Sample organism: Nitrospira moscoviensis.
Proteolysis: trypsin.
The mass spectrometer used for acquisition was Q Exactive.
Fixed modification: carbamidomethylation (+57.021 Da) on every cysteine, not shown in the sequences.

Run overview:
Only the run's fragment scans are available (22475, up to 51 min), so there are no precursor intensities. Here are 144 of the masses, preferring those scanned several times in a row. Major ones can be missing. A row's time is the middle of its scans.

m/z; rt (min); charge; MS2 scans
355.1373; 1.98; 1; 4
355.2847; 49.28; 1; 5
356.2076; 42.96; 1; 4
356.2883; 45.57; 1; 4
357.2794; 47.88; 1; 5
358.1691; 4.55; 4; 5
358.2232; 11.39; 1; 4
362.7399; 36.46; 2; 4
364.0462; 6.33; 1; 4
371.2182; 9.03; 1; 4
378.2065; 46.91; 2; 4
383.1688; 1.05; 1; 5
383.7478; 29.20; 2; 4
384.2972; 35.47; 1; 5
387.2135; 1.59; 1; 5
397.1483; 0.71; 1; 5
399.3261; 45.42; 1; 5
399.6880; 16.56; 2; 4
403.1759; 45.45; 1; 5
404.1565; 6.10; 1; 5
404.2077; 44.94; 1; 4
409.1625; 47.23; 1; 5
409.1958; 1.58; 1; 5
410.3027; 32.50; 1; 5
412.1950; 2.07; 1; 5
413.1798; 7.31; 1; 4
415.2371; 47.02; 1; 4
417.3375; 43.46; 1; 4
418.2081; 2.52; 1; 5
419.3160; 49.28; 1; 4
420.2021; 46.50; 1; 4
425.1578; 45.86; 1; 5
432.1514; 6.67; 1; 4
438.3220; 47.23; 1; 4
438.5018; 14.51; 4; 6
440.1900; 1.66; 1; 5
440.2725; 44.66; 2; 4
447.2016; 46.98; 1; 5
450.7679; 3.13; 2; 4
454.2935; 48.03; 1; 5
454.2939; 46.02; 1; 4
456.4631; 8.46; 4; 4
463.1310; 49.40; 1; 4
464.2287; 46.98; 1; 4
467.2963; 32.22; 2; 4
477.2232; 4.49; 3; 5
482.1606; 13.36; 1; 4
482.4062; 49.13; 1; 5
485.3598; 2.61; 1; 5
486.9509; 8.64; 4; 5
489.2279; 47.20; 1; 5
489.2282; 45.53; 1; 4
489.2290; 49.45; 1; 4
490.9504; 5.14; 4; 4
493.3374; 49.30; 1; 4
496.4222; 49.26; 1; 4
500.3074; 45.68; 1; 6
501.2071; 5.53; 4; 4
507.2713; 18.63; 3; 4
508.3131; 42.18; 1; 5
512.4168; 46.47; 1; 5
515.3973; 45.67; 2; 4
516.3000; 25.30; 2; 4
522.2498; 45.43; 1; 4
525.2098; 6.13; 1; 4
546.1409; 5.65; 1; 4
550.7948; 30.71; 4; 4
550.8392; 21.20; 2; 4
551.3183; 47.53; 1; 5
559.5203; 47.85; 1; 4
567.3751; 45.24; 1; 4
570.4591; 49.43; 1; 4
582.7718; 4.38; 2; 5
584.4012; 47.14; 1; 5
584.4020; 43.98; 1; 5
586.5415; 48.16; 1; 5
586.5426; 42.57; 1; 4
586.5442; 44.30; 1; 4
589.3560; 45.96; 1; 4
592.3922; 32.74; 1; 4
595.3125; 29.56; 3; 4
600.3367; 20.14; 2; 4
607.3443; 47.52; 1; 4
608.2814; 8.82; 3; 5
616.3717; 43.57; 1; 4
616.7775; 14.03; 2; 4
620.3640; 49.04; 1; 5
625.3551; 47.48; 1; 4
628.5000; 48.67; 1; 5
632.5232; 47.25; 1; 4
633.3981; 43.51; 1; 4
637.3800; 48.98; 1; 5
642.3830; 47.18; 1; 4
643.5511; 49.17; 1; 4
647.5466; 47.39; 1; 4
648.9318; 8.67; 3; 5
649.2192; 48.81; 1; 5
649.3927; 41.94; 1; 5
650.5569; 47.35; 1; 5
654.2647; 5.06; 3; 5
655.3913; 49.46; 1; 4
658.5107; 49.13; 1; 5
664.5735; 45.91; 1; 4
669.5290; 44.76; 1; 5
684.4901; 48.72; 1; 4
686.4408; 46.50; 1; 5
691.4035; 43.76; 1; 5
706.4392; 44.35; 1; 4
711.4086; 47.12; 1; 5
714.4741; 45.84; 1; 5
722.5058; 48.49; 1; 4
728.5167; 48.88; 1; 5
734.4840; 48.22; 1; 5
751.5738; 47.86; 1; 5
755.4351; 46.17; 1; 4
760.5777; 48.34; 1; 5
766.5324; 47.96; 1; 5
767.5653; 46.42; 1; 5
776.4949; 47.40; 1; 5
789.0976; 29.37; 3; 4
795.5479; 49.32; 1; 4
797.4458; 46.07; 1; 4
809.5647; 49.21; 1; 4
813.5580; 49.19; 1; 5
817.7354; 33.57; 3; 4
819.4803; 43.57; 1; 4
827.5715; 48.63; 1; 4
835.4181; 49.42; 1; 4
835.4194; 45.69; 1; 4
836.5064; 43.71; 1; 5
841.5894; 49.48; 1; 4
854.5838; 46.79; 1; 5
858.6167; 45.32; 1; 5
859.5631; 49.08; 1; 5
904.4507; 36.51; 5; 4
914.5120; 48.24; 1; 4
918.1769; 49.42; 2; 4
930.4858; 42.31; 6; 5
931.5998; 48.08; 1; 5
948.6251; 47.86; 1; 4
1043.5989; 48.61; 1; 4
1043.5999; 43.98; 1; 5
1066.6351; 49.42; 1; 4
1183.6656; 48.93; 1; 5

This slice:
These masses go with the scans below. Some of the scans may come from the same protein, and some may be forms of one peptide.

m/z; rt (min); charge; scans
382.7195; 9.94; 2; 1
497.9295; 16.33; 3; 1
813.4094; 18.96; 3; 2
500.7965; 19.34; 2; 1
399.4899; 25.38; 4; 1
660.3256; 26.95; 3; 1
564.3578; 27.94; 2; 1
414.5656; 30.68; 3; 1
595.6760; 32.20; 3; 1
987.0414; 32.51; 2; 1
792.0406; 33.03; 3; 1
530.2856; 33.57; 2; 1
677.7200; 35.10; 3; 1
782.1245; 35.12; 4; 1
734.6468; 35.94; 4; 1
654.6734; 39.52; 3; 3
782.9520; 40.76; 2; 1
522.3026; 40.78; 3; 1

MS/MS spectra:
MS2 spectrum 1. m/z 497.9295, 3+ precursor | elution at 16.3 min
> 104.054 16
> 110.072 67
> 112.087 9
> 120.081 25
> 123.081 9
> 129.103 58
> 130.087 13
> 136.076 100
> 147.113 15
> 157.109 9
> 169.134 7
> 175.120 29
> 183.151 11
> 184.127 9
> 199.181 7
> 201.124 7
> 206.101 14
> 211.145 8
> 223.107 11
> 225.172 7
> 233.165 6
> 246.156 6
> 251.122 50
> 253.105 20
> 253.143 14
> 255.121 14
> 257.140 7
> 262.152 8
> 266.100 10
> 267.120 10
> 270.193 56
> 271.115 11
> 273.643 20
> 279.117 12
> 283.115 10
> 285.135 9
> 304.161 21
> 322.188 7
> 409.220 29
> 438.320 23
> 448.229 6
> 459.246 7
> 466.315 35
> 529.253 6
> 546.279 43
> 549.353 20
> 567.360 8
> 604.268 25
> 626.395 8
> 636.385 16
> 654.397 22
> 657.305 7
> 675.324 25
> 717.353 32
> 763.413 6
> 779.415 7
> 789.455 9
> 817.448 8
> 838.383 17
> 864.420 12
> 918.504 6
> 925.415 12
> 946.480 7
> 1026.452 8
ID: RLPVTSYEHFRS
Assignment confidence: 99%
Alternatives: -
Peak annotations:
  262.152 y2+ +RS
  409.220 y3+ +F
  546.279 y4+ +H
  273.643 y4++
  675.324 y5+ +E
  838.383 y6+ +Y
  925.415 y7+ +S
  1026.452 y8+ +T
  270.193 b2+ +RL
  184.127 b3++ +P
  466.315 b4+ +V
  567.360 b5+ +T
  654.397 b6+ +S
  817.448 b7+ +Y
  529.253 y4-NH3+
  657.305 y5-H2O+
  175.120 b3-H2O++
  549.353 b5-H2O+
  636.385 b6-H2O+
  438.320 a4+
  626.395 a6+
  183.151 internal-LP-CO
  201.124 internal-VT
  211.145 internal-LP
  257.140 internal-HF-CO
  285.135 internal-HF
  110.072 imm(H)
  112.087 imm(R-NH3)
  120.081 imm(F)
  136.076 imm(Y)

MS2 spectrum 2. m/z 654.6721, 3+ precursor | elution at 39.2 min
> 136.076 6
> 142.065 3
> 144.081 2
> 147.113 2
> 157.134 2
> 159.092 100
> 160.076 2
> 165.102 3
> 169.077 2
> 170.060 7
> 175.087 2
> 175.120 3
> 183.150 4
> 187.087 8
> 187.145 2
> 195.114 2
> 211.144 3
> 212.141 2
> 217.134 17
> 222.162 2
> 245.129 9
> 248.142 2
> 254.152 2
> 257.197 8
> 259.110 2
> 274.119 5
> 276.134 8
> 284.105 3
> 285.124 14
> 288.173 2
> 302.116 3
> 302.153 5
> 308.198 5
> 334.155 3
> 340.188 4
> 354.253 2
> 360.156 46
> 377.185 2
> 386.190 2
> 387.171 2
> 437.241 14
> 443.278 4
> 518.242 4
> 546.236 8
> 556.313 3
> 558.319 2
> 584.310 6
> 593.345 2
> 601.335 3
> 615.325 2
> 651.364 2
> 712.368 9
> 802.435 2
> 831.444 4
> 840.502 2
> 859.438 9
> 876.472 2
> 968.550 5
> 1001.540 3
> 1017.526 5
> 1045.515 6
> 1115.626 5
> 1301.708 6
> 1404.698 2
ID: KKPPLEFQFWPFDWP
Assignment confidence: 99%
Alternatives: -
Peak annotations:
  302.153 y2+ +WP
  257.197 b2+ +KK
  354.253 b3+ +P
  840.502 b7+
  968.550 b8+ +Q
  1115.626 b9+ +F
  558.319 b9++
  1301.708 b10+ +W
  651.364 b10++
  546.236 y4-H2O+
  308.198 internal-PPL
  340.188 internal-PLE
  360.156 internal-PFD
  437.241 internal-PPLE
  584.310 internal-PPLEF
  712.368 internal-PPLEFQ
  159.092 imm(W)

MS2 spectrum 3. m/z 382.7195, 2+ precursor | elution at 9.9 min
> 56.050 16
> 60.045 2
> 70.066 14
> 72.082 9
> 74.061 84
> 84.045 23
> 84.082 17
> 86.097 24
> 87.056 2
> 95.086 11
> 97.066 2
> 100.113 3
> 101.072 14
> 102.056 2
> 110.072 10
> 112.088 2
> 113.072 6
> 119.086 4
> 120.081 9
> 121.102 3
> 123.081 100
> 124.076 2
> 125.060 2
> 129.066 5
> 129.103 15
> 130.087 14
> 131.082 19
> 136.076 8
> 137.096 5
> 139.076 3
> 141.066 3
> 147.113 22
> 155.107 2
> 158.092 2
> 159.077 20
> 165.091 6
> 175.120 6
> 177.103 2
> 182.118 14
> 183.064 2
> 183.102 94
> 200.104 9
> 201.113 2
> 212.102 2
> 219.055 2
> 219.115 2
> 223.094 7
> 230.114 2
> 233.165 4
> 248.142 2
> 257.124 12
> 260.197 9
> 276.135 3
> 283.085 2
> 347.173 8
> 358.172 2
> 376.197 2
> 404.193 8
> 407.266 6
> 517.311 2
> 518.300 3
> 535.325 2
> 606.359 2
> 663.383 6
ID: TGAQFIK
Assignment confidence: 99%
Alternatives: -
Peak annotations:
  147.113 y1+ +K
  260.197 y2+ +I
  407.266 y3+ +F
  535.325 y4+ +Q
  606.359 y5+ +A
  663.383 y6+ +G
  159.077 b2+ +TG
  230.114 b3+ +A
  358.172 b4+ +Q
  129.103 y1-H2O+
  130.087 y1-NH3+
  517.311 y4-H2O+
  518.300 y4-NH3+
  141.066 b2-H2O+
  212.102 b3-H2O+
  74.061 a1+
  131.082 a2+
  257.124 internal-GAQ
  347.173 internal-AQF
  404.193 internal-GAQF
  84.045 imm(Q-NH3)
  84.082 imm(K-NH3)
  86.097 imm(L/I)
  101.072 imm(Q)
  120.081 imm(F)

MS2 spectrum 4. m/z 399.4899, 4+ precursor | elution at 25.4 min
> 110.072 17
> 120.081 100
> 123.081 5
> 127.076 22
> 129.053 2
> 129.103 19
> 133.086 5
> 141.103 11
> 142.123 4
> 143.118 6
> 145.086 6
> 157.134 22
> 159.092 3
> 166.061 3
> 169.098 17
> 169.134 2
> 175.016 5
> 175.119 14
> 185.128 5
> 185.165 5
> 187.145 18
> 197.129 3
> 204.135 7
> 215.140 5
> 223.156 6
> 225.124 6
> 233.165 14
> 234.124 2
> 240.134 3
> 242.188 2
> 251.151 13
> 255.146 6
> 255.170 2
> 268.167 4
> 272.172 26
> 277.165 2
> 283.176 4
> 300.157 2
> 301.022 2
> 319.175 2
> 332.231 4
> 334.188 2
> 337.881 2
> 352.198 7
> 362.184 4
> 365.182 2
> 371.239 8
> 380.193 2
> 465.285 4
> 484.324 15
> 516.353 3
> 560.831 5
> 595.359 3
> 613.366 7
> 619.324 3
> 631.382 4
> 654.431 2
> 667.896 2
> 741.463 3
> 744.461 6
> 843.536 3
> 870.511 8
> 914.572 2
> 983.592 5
ID: FLTIHLEKELVPR
Assignment confidence: 99%
Alternatives: -
Peak annotations:
  175.119 y1+ +R
  272.172 y2+ +P
  371.239 y3+ +V
  484.324 y4+ +L
  613.366 y5+ +E
  741.463 y6+ +K
  870.511 y7+ +E
  983.592 y8+ +L
  560.831 y9++ +H
  667.896 y11++ +TI
  255.146 y2-NH3+
  595.359 y5-H2O+
  233.165 a2+
  169.134 internal-VP-CO
  187.145 internal-LT-CO
  197.129 internal-VP
  215.140 internal-LT
  223.156 internal-IH-CO
  251.151 internal-IH
  334.188 internal-TIH-H2O
  352.198 internal-TIH
  362.184 internal-HLE-H2O
  380.193 internal-HLE
  465.285 internal-LTIH
  110.072 imm(H)
  120.081 imm(F)

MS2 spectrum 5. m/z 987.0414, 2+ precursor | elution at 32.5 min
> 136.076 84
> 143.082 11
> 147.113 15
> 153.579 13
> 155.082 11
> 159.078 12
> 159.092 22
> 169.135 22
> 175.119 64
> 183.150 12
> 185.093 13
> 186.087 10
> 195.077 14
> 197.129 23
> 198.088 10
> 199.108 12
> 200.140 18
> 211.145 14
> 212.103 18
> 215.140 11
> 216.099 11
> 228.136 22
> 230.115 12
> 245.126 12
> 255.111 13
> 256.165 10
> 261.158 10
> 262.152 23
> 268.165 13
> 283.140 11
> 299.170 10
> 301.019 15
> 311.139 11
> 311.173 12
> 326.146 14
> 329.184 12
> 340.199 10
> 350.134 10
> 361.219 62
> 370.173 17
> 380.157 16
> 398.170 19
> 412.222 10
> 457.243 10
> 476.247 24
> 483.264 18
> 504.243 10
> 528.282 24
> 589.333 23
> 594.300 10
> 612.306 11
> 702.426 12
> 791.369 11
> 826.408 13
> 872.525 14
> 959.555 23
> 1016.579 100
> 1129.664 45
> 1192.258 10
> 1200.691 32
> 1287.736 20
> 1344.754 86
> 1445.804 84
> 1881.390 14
ID: AAGTNLTGSAIGSGLILDVSR
Assignment confidence: 99%
Alternatives: -
Peak annotations:
  175.119 y1+ +R
  262.152 y2+ +S
  361.219 y3+ +V
  476.247 y4+ +D
  589.333 y5+ +L
  872.525 y8+ +GLI
  959.555 y9+ +S
  1016.579 y10+ +G
  1129.664 y11+ +I
  1200.691 y12+ +A
  1287.736 y13+ +S
  1344.754 y14+ +G
  1445.804 y15+ +T
  143.082 b2+ +AA
  528.282 b6+
  245.126 y2-NH3+
  283.140 b4-H2O+
  398.170 b5-NH3+
  612.306 b7-NH3+
  826.408 b10-H2O+
  159.078 internal-GT
  197.129 internal-LT-H2O
  198.088 internal-TN-H2O
  200.140 internal-NL-CO
  212.103 internal-AGT-H2O
  215.140 internal-LT
  216.099 internal-TN
  228.136 internal-NL
  230.115 internal-AGT
  311.173 internal-TNL-H2O
  329.184 internal-TNL

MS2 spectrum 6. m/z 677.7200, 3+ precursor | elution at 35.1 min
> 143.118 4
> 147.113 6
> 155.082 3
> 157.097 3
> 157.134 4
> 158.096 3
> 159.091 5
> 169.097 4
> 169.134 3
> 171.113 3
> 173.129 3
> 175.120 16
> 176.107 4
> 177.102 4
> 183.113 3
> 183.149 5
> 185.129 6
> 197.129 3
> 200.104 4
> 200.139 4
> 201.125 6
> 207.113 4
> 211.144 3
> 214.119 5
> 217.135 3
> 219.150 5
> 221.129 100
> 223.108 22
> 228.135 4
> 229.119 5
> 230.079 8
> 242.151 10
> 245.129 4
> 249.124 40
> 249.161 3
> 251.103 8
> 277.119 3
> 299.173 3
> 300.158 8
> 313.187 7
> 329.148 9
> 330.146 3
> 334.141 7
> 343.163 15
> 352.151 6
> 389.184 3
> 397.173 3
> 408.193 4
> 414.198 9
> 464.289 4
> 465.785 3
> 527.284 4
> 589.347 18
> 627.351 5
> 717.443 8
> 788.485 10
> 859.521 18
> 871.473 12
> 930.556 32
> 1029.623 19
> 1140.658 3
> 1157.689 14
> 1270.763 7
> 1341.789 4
ID: TFVNDLALQVAAAKPAFVR
Assignment confidence: 99%
Alternatives: -
Peak annotations:
  175.120 y1+ +R
  589.347 y5+
  717.443 y6+ +K
  788.485 y7+ +A
  859.521 y8+ +A
  930.556 y9+ +A
  465.785 y9++
  1029.623 y10+ +V
  1157.689 y11+ +Q
  1270.763 y12+ +L
  1341.789 y13+ +A
  249.124 b2+ +TF
  1140.658 y11-NH3+
  221.129 a2+
  143.118 internal-VA-CO
  157.134 internal-LA-CO
  169.097 internal-PA
  171.113 internal-VA
  185.129 internal-LA
  200.139 internal-AK
  201.125 internal-DL-CO
  214.119 internal-VN
  228.135 internal-QV
  229.119 internal-DL
  230.079 internal-ND
  242.151 internal-LQ
  299.173 internal-QVA
  300.158 internal-DLA
  313.187 internal-ALQ
  329.148 internal-VND
  343.163 internal-NDL
  414.198 internal-NDLA

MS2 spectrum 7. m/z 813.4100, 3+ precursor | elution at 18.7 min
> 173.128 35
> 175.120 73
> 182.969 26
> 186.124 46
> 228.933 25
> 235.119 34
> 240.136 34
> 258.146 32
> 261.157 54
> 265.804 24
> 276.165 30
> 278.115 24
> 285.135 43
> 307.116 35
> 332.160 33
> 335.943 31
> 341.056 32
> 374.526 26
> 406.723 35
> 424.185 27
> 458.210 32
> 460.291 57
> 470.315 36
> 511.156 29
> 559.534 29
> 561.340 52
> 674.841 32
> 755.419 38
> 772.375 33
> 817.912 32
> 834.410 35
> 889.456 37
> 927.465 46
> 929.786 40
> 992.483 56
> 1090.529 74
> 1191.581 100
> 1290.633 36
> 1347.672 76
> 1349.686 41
ID: unidentified

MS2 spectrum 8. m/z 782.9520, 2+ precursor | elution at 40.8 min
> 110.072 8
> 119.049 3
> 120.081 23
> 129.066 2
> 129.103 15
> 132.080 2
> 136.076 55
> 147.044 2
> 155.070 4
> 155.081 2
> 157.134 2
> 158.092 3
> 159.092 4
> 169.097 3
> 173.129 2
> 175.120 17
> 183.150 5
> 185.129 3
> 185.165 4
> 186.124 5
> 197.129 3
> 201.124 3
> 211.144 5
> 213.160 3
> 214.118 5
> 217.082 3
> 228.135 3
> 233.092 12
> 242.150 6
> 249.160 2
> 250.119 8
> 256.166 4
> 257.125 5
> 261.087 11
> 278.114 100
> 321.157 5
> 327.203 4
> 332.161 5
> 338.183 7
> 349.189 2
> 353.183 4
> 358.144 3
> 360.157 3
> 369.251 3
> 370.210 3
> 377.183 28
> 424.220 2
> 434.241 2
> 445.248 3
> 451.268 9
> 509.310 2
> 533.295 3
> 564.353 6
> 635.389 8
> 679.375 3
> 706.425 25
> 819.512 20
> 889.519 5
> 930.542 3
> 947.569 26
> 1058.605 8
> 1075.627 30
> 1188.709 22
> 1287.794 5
ID: YNVLQQIAALLYR
Assignment confidence: 99%
Alternatives: -
Peak annotations:
  175.120 y1+ +R
  338.183 y2+ +Y
  451.268 y3+ +L
  564.353 y4+ +L
  635.389 y5+ +A
  706.425 y6+ +A
  819.512 y7+ +I
  947.569 y8+ +Q
  1075.627 y9+ +Q
  1188.709 y10+ +L
  278.114 b2+ +YN
  377.183 b3+ +V
  158.092 y1-NH3+
  321.157 y2-NH3+
  434.241 y3-NH3+
  930.542 y8-NH3+
  1058.605 y9-NH3+
  261.087 b2-NH3+
  360.157 b3-NH3+
  250.119 a2+
  349.189 a3+
  157.134 internal-IA-CO
  185.129 internal-IA
  185.165 internal-VL-CO
  186.124 internal-NV-CO
  213.160 internal-VL
  214.118 internal-NV
  242.150 internal-LQ
  256.166 internal-IAA
  257.125 internal-QQ
  327.203 internal-NVL
  369.251 internal-IAAL
  370.210 internal-LQQ
  136.076 imm(Y)

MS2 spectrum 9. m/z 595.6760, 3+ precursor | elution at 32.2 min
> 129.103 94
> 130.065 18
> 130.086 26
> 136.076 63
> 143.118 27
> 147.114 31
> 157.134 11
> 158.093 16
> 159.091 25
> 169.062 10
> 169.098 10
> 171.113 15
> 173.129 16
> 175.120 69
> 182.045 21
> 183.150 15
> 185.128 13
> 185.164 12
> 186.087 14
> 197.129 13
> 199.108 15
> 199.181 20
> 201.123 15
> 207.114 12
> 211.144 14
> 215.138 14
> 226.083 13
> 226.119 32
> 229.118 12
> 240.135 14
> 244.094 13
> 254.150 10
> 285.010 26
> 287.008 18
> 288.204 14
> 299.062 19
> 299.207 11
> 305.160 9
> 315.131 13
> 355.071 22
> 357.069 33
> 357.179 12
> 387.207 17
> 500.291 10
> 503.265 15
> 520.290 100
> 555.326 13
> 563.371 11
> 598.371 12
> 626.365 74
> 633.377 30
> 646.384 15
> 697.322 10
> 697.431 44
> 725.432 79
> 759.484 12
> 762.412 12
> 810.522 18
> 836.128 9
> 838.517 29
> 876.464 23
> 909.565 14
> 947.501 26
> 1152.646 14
ID: RLEVGAVLANEIPTFR
Assignment confidence: 99%
Alternatives: -
Peak annotations:
  175.120 y1+ +R
  520.290 y4+ +PTF
  633.377 y5+ +I
  762.412 y6+ +E
  876.464 y7+ +N
  947.501 y8+ +A
  555.326 b5+
  626.365 b6+ +A
  725.432 b7+ +V
  838.517 b8+ +L
  909.565 b9+ +A
  1152.646 b11+ +NE
  158.093 y1-NH3+
  305.160 y2-NH3+
  503.265 y4-NH3+
  598.371 a6+
  810.522 a8+
  315.131 internal-ANE
  357.179 internal-NEI

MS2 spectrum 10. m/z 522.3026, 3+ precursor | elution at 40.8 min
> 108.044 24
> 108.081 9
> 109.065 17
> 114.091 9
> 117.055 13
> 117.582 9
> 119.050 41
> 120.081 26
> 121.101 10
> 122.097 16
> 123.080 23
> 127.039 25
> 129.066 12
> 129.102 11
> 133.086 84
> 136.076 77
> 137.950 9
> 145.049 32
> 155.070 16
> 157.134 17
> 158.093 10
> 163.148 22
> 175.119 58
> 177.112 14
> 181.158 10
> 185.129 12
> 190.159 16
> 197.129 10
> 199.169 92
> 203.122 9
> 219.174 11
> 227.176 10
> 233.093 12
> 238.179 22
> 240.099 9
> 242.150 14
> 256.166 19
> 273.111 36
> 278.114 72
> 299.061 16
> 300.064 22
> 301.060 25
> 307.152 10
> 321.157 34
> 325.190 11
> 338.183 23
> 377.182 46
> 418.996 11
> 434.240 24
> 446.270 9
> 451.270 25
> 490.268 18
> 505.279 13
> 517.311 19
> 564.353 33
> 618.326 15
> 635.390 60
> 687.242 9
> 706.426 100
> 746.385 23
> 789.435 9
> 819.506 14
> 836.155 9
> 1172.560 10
The same neutral mass as scan 8, in a different charge state and at about the same time. The peaks in common include scan 8's b3+, y1+, y2+, y3+, y4+, y5+, y6+ and y7+.
ID: YNVLQQIAALLYR
Assignment confidence: 99%
Alternatives: -
Peak annotations:
  175.119 y1+ +R
  338.183 y2+ +Y
  451.270 y3+ +L
  564.353 y4+ +L
  635.390 y5+ +A
  706.426 y6+ +A
  819.506 y7+ +I
  278.114 b2+ +YN
  377.182 b3+ +V
  490.268 b4+ +L
  618.326 b5+ +Q
  746.385 b6+ +Q
  158.093 y1-NH3+
  321.157 y2-NH3+
  434.240 y3-NH3+
  157.134 internal-IA-CO
  185.129 internal-IA
  227.176 internal-LL
  242.150 internal-LQ
  256.166 internal-IAA
  136.076 imm(Y)

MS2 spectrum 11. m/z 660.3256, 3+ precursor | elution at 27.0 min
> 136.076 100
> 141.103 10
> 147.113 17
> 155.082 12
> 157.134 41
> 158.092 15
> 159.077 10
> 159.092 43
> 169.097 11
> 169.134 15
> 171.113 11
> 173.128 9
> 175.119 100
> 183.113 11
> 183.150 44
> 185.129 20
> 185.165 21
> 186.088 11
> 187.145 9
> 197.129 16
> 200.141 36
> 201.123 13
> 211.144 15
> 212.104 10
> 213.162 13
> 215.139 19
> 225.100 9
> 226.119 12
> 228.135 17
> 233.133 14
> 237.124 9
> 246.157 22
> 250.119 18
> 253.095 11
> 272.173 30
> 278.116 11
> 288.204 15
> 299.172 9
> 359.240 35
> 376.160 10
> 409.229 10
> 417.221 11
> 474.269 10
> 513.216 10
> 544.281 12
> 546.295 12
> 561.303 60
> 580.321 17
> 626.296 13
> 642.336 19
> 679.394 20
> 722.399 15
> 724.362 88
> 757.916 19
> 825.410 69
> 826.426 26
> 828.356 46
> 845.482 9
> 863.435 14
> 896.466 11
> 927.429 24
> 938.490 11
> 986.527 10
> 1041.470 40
ID: M(+15.99)IDHLSDVNLTYSDLAR
Assignment confidence: 99%
Alternatives: -
Peak annotations:
  175.119 y1+ +R
  246.157 y2+ +A
  359.240 y3+ +L
  474.269 y4+ +D
  561.303 y5+ +S
  724.362 y6+ +Y
  825.410 y7+ +T
  938.490 y8+ +L
  376.160 b3+ +M(+15.99)ID
  513.216 b4+ +H
  626.296 b5+ +L
  828.356 b7+ +SD
  927.429 b8+ +V
  1041.470 b9+ +N
  158.092 y1-NH3+
  544.281 y5-NH3+
  197.129 b2-CH4SO+
  233.133 a2+
  157.134 internal-LA-CO
  173.128 internal-LS-CO
  183.113 internal-LS-H2O
  185.129 internal-LA
  187.145 internal-LT-CO
  200.141 internal-NL-CO
  201.123 internal-LS
  215.139 internal-LT
  225.100 internal-DH-CO
  228.135 internal-NL
  253.095 internal-DH
  136.076 imm(Y)

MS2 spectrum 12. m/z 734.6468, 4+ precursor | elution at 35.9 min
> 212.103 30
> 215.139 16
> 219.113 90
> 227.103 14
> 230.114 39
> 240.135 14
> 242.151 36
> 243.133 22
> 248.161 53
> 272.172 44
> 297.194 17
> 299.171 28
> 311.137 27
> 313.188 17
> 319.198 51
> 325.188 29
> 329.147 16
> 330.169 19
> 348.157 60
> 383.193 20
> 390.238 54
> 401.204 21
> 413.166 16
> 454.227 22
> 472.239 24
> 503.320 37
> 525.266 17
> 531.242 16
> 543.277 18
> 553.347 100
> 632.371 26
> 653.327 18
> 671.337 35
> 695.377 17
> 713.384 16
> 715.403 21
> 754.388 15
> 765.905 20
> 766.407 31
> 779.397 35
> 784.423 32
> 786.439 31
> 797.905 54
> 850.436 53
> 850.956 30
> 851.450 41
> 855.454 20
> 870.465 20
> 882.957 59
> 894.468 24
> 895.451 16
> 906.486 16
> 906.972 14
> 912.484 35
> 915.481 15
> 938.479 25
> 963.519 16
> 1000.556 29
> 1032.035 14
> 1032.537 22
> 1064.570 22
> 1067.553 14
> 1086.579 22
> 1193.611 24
ID: unidentified

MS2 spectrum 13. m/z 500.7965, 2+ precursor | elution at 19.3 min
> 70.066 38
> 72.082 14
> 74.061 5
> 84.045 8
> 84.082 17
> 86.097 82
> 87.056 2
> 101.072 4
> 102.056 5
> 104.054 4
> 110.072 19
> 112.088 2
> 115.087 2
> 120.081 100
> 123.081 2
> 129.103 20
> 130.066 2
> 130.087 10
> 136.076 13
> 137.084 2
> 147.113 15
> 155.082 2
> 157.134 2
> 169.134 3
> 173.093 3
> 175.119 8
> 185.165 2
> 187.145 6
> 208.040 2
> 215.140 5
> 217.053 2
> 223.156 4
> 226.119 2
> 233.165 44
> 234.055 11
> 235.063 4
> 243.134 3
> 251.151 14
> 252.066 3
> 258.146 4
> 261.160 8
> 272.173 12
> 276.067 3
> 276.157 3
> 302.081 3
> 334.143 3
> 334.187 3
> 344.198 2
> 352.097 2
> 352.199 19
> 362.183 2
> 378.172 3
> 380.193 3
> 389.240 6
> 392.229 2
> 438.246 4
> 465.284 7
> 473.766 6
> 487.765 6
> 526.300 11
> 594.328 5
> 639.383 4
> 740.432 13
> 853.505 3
Compared with scan 4, this peptide measures about 594.35 Da lighter. Moved by the same mass: that scan's y6+ to 147.113 (y1+ here), y7+ to 276.157 (y2+ here), y8+ to 389.240 (y3+ here).
ID: FLTIHLEK
Assignment confidence: 99%
Alternatives: -
Peak annotations:
  147.113 y1+ +K
  276.157 y2+ +E
  389.240 y3+ +L
  526.300 y4+ +H
  639.383 y5+ +I
  740.432 y6+ +T
  261.160 b2+ +FL
  129.103 y1-H2O+
  130.087 y1-NH3+
  258.146 y2-H2O+
  344.198 b3-H2O+
  233.165 a2+
  187.145 internal-LT-CO
  215.140 internal-LT
  223.156 internal-IH-CO
  243.134 internal-LE
  251.151 internal-IH
  334.187 internal-TIH-H2O
  352.199 internal-TIH
  362.183 internal-HLE-H2O
  380.193 internal-HLE
  465.284 internal-LTIH
  74.061 imm(T)
  84.045 imm(E-H2O)
  84.082 imm(K-NH3)
  86.097 imm(L/I)
  102.056 imm(E)
  110.072 imm(H)
  120.081 imm(F)

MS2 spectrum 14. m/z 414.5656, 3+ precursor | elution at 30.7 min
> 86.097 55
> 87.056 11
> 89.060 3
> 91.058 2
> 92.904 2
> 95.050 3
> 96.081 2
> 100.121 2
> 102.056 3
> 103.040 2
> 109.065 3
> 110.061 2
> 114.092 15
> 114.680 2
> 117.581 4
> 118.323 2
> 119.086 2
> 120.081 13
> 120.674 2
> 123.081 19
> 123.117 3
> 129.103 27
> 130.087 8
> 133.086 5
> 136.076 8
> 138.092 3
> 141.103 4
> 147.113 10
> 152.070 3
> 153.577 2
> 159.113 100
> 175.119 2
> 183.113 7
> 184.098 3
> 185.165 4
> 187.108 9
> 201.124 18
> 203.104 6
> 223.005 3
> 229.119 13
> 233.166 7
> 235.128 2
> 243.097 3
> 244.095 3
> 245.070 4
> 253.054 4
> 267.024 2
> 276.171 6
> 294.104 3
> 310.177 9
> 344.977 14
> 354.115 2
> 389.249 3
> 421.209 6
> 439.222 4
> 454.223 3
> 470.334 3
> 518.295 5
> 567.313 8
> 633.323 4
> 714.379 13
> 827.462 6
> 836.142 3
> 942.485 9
ID: SVLDLFKEYK
Assignment confidence: 99%
Alternatives: -
Peak annotations:
  147.113 y1+ +K
  310.177 y2+ +Y
  439.222 y3+ +E
  567.313 y4+ +K
  714.379 y5+ +F
  827.462 y6+ +L
  942.485 y7+ +D
  187.108 b2+ +SV
  129.103 y1-H2O+
  130.087 y1-NH3+
  421.209 y3-H2O+
  159.113 a2+
  201.124 internal-LD-CO
  229.119 internal-LD
  276.171 internal-FK
  518.295 internal-LFKE
  86.097 imm(L/I)
  102.056 imm(E)
  120.081 imm(F)
  136.076 imm(Y)

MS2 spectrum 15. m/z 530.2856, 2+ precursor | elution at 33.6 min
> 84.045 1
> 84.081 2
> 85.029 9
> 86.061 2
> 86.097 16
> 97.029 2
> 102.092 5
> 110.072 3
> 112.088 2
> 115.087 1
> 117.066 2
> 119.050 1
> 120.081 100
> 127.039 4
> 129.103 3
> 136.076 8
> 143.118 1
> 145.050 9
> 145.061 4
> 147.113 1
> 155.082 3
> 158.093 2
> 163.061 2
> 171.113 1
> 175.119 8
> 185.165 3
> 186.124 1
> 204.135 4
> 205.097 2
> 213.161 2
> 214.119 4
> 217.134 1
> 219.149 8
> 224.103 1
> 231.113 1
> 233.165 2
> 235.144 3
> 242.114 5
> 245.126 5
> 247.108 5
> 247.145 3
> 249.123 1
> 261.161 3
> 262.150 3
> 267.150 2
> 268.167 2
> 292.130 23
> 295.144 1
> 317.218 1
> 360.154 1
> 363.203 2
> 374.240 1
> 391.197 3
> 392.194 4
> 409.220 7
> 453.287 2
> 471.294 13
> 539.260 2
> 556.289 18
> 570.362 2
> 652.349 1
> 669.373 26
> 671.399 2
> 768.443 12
ID: SGFVLFFSR
Assignment confidence: 99%
Alternatives: -
Peak annotations:
  175.119 y1+ +R
  262.150 y2+ +S
  409.220 y3+ +F
  556.289 y4+ +F
  669.373 y5+ +L
  768.443 y6+ +V
  145.061 b2+ +SG
  292.130 b3+ +F
  391.197 b4+ +V
  158.093 y1-NH3+
  245.126 y2-NH3+
  392.194 y3-NH3+
  539.260 y4-NH3+
  652.349 y5-NH3+
  117.066 a2+
  363.203 a4+
  185.165 internal-VL-CO
  205.097 internal-GF
  213.161 internal-VL
  219.149 internal-FV-CO
  233.165 internal-LF-CO
  247.145 internal-FV
  261.161 internal-LF
  267.150 internal-FF-CO
  295.144 internal-FF
  86.097 imm(L/I)
  112.088 imm(R-NH3)
  120.081 imm(F)

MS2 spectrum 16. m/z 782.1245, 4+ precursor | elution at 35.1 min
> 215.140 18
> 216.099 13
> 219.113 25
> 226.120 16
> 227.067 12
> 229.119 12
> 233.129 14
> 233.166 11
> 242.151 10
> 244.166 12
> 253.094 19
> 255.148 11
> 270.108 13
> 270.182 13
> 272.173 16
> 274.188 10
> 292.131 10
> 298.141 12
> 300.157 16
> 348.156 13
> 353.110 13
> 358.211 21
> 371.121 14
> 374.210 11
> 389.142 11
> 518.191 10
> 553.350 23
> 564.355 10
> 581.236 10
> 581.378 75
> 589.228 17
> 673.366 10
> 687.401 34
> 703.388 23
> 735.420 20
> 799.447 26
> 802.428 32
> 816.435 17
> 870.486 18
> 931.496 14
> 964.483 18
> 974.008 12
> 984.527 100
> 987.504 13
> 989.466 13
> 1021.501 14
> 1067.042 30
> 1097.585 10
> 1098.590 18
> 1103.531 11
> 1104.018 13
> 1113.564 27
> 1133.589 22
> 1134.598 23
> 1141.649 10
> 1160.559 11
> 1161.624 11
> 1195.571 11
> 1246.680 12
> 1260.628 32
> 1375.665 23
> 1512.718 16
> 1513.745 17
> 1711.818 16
ID: SIEDGSFAIIDHEAGAHDFEPAEWQVVR
Assignment confidence: 90%
Alternatives: -
Peak annotations:
  274.188 y2+ +VR
  687.401 y5+ +WQV
  816.435 y6+ +E
  984.527 y8+ +PA
  1113.564 y9+ +E
  1260.628 y10+ +F
  1375.665 y11+ +D
  1512.718 y12+ +H
  1711.818 y15+ +AGA
  989.466 y17++ +HE
  1103.531 y19++ +ID
  1195.571 y21++ +AI
  292.131 internal-GSF
  298.141 internal-EPA

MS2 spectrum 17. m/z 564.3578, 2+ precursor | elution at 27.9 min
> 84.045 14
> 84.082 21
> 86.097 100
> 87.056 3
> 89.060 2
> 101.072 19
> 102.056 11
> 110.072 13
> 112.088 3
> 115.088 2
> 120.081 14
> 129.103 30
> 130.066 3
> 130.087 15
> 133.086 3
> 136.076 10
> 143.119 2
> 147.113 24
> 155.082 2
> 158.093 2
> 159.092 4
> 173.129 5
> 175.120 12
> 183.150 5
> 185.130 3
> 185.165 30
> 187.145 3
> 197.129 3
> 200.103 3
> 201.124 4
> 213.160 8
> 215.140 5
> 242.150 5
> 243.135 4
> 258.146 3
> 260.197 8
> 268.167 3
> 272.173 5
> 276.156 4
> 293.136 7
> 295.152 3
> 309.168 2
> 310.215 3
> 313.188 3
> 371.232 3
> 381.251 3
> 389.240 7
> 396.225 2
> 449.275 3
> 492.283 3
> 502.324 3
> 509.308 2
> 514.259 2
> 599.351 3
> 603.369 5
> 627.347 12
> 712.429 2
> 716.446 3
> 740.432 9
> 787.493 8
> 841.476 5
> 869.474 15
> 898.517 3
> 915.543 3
ID: VLQALTILEK
Assignment confidence: 99%
Alternatives: -
Peak annotations:
  147.113 y1+ +K
  276.156 y2+ +E
  389.240 y3+ +L
  502.324 y4+ +I
  603.369 y5+ +T
  787.493 y7+ +AL
  915.543 y8+ +Q
  213.160 b2+ +VL
  129.103 y1-H2O+
  130.087 y1-NH3+
  258.146 y2-H2O+
  371.232 y3-H2O+
  898.517 y8-NH3+
  449.275 y8-H2O++
  185.165 a2+
  185.130 internal-AL
  187.145 internal-LT-CO
  197.129 internal-LT-H2O
  200.103 internal-QA
  215.140 internal-LT
  242.150 internal-LQ
  243.135 internal-LE
  313.188 internal-LQA
  84.045 imm(E-H2O)
  84.082 imm(K-NH3)
  86.097 imm(L/I)
  101.072 imm(Q)
  102.056 imm(E)

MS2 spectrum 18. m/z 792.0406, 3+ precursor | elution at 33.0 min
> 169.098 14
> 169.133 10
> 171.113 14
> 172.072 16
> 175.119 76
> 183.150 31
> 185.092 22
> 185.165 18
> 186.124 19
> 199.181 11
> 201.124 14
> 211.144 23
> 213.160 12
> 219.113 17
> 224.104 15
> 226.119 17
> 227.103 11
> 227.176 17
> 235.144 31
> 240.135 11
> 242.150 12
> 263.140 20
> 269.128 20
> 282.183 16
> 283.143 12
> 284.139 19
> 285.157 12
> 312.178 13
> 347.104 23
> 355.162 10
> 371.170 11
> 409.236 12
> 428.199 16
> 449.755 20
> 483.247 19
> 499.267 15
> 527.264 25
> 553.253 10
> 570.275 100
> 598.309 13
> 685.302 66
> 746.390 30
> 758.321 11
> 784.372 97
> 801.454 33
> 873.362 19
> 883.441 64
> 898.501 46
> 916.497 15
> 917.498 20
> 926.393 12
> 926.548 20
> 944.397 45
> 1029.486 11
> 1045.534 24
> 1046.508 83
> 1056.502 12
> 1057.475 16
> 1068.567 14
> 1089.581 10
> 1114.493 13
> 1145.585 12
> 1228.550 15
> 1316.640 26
ID: no reliable match
Part of the spectrum fits: SPWGVACDALGNVYVVDSGNHR, charge 3, m/z 791.71; its peaks: y1+ 175.119, b2+ 185.092, y2+ 312.178, b3+ 371.170, b5+ 527.264, y5+ 570.275, y6+ 685.302, y7+ 784.372, b8+ 873.362, y8+ 883.441, b9+ 944.397, y9+ 1046.508, b10+ 1057.475, b11+ 1114.493, y12+ 1316.640

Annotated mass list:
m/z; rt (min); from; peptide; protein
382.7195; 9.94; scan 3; TGAQFIK; rpsF
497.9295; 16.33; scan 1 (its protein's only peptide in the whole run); RLPVTSYEHFRS; thiL (rests on one peptide)
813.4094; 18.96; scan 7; not assigned; -
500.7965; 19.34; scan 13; FLTIHLEK; rpsF
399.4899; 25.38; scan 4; FLTIHLEKELVPR; rpsF
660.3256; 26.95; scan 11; M(+15.99)IDHLSDVNLTYSDLAR; UDP-N-acetylglucosamine 2-epimerase (A0A0K2GG94)
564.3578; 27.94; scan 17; VLQALTILEK; UDP-N-acetylglucosamine 2-epimerase (A0A0K2GG94)
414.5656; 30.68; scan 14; SVLDLFKEYK; Uncharacterized protein (A0A0K2GIW1)
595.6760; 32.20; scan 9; RLEVGAVLANEIPTFR; NAD-dependent aldehyde dehydrogenase (A0A0K2GIB6)
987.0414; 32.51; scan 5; AAGTNLTGSAIGSGLILDVSR; D-lactate dehydrogenase (cytochrome) (A0A0K2GBE0)
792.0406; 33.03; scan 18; not assigned; -
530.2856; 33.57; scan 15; SGFVLFFSR; Outer membrane protein assembly factor BamE domain-containing protein (A0A0K2G6X8)
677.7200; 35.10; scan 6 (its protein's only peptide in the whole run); TFVNDLALQVAAAKPAFVR; tsf (rests on one peptide)
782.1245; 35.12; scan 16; SIEDGSFAIIDHEAGAHDFEPAEWQVVR; cbiC
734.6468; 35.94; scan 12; not assigned; -
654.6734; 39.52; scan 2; KKPPLEFQFWPFDWP; Outer membrane protein assembly factor BamE domain-containing protein (A0A0K2G6X8)
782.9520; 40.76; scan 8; YNVLQQIAALLYR; NAD-dependent aldehyde dehydrogenase (A0A0K2GIB6)
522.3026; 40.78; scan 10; YNVLQQIAALLYR; NAD-dependent aldehyde dehydrogenase (A0A0K2GIB6)

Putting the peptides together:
- Scans 2 and 15: 2 peptides of Outer membrane protein assembly factor BamE domain-containing protein (NITMOv2_0246, A0A0K2G6X8). These scans cover residues 77-85 and 111-125 of its 125 residues.
- Scans 3, 4 and 13: 3 peptides of Small ribosomal subunit protein bS6 (rpsF, A0A0K2G8Z5). These scans cover residues 33-39 and 88-100 of its 115 residues.
- Scans 8, 9 and 10: 2 peptides of NAD-dependent aldehyde dehydrogenase (NITMOv2_4299, A0A0K2GIB6). These scans cover residues 65-77 and 422-437 of its 480 residues.
- Scans 11 and 17: 2 peptides of UDP-N-acetylglucosamine 2-epimerase (NITMOv2_3487, A0A0K2GG94). These scans cover residues 137-153 and 325-334 of its 376 residues.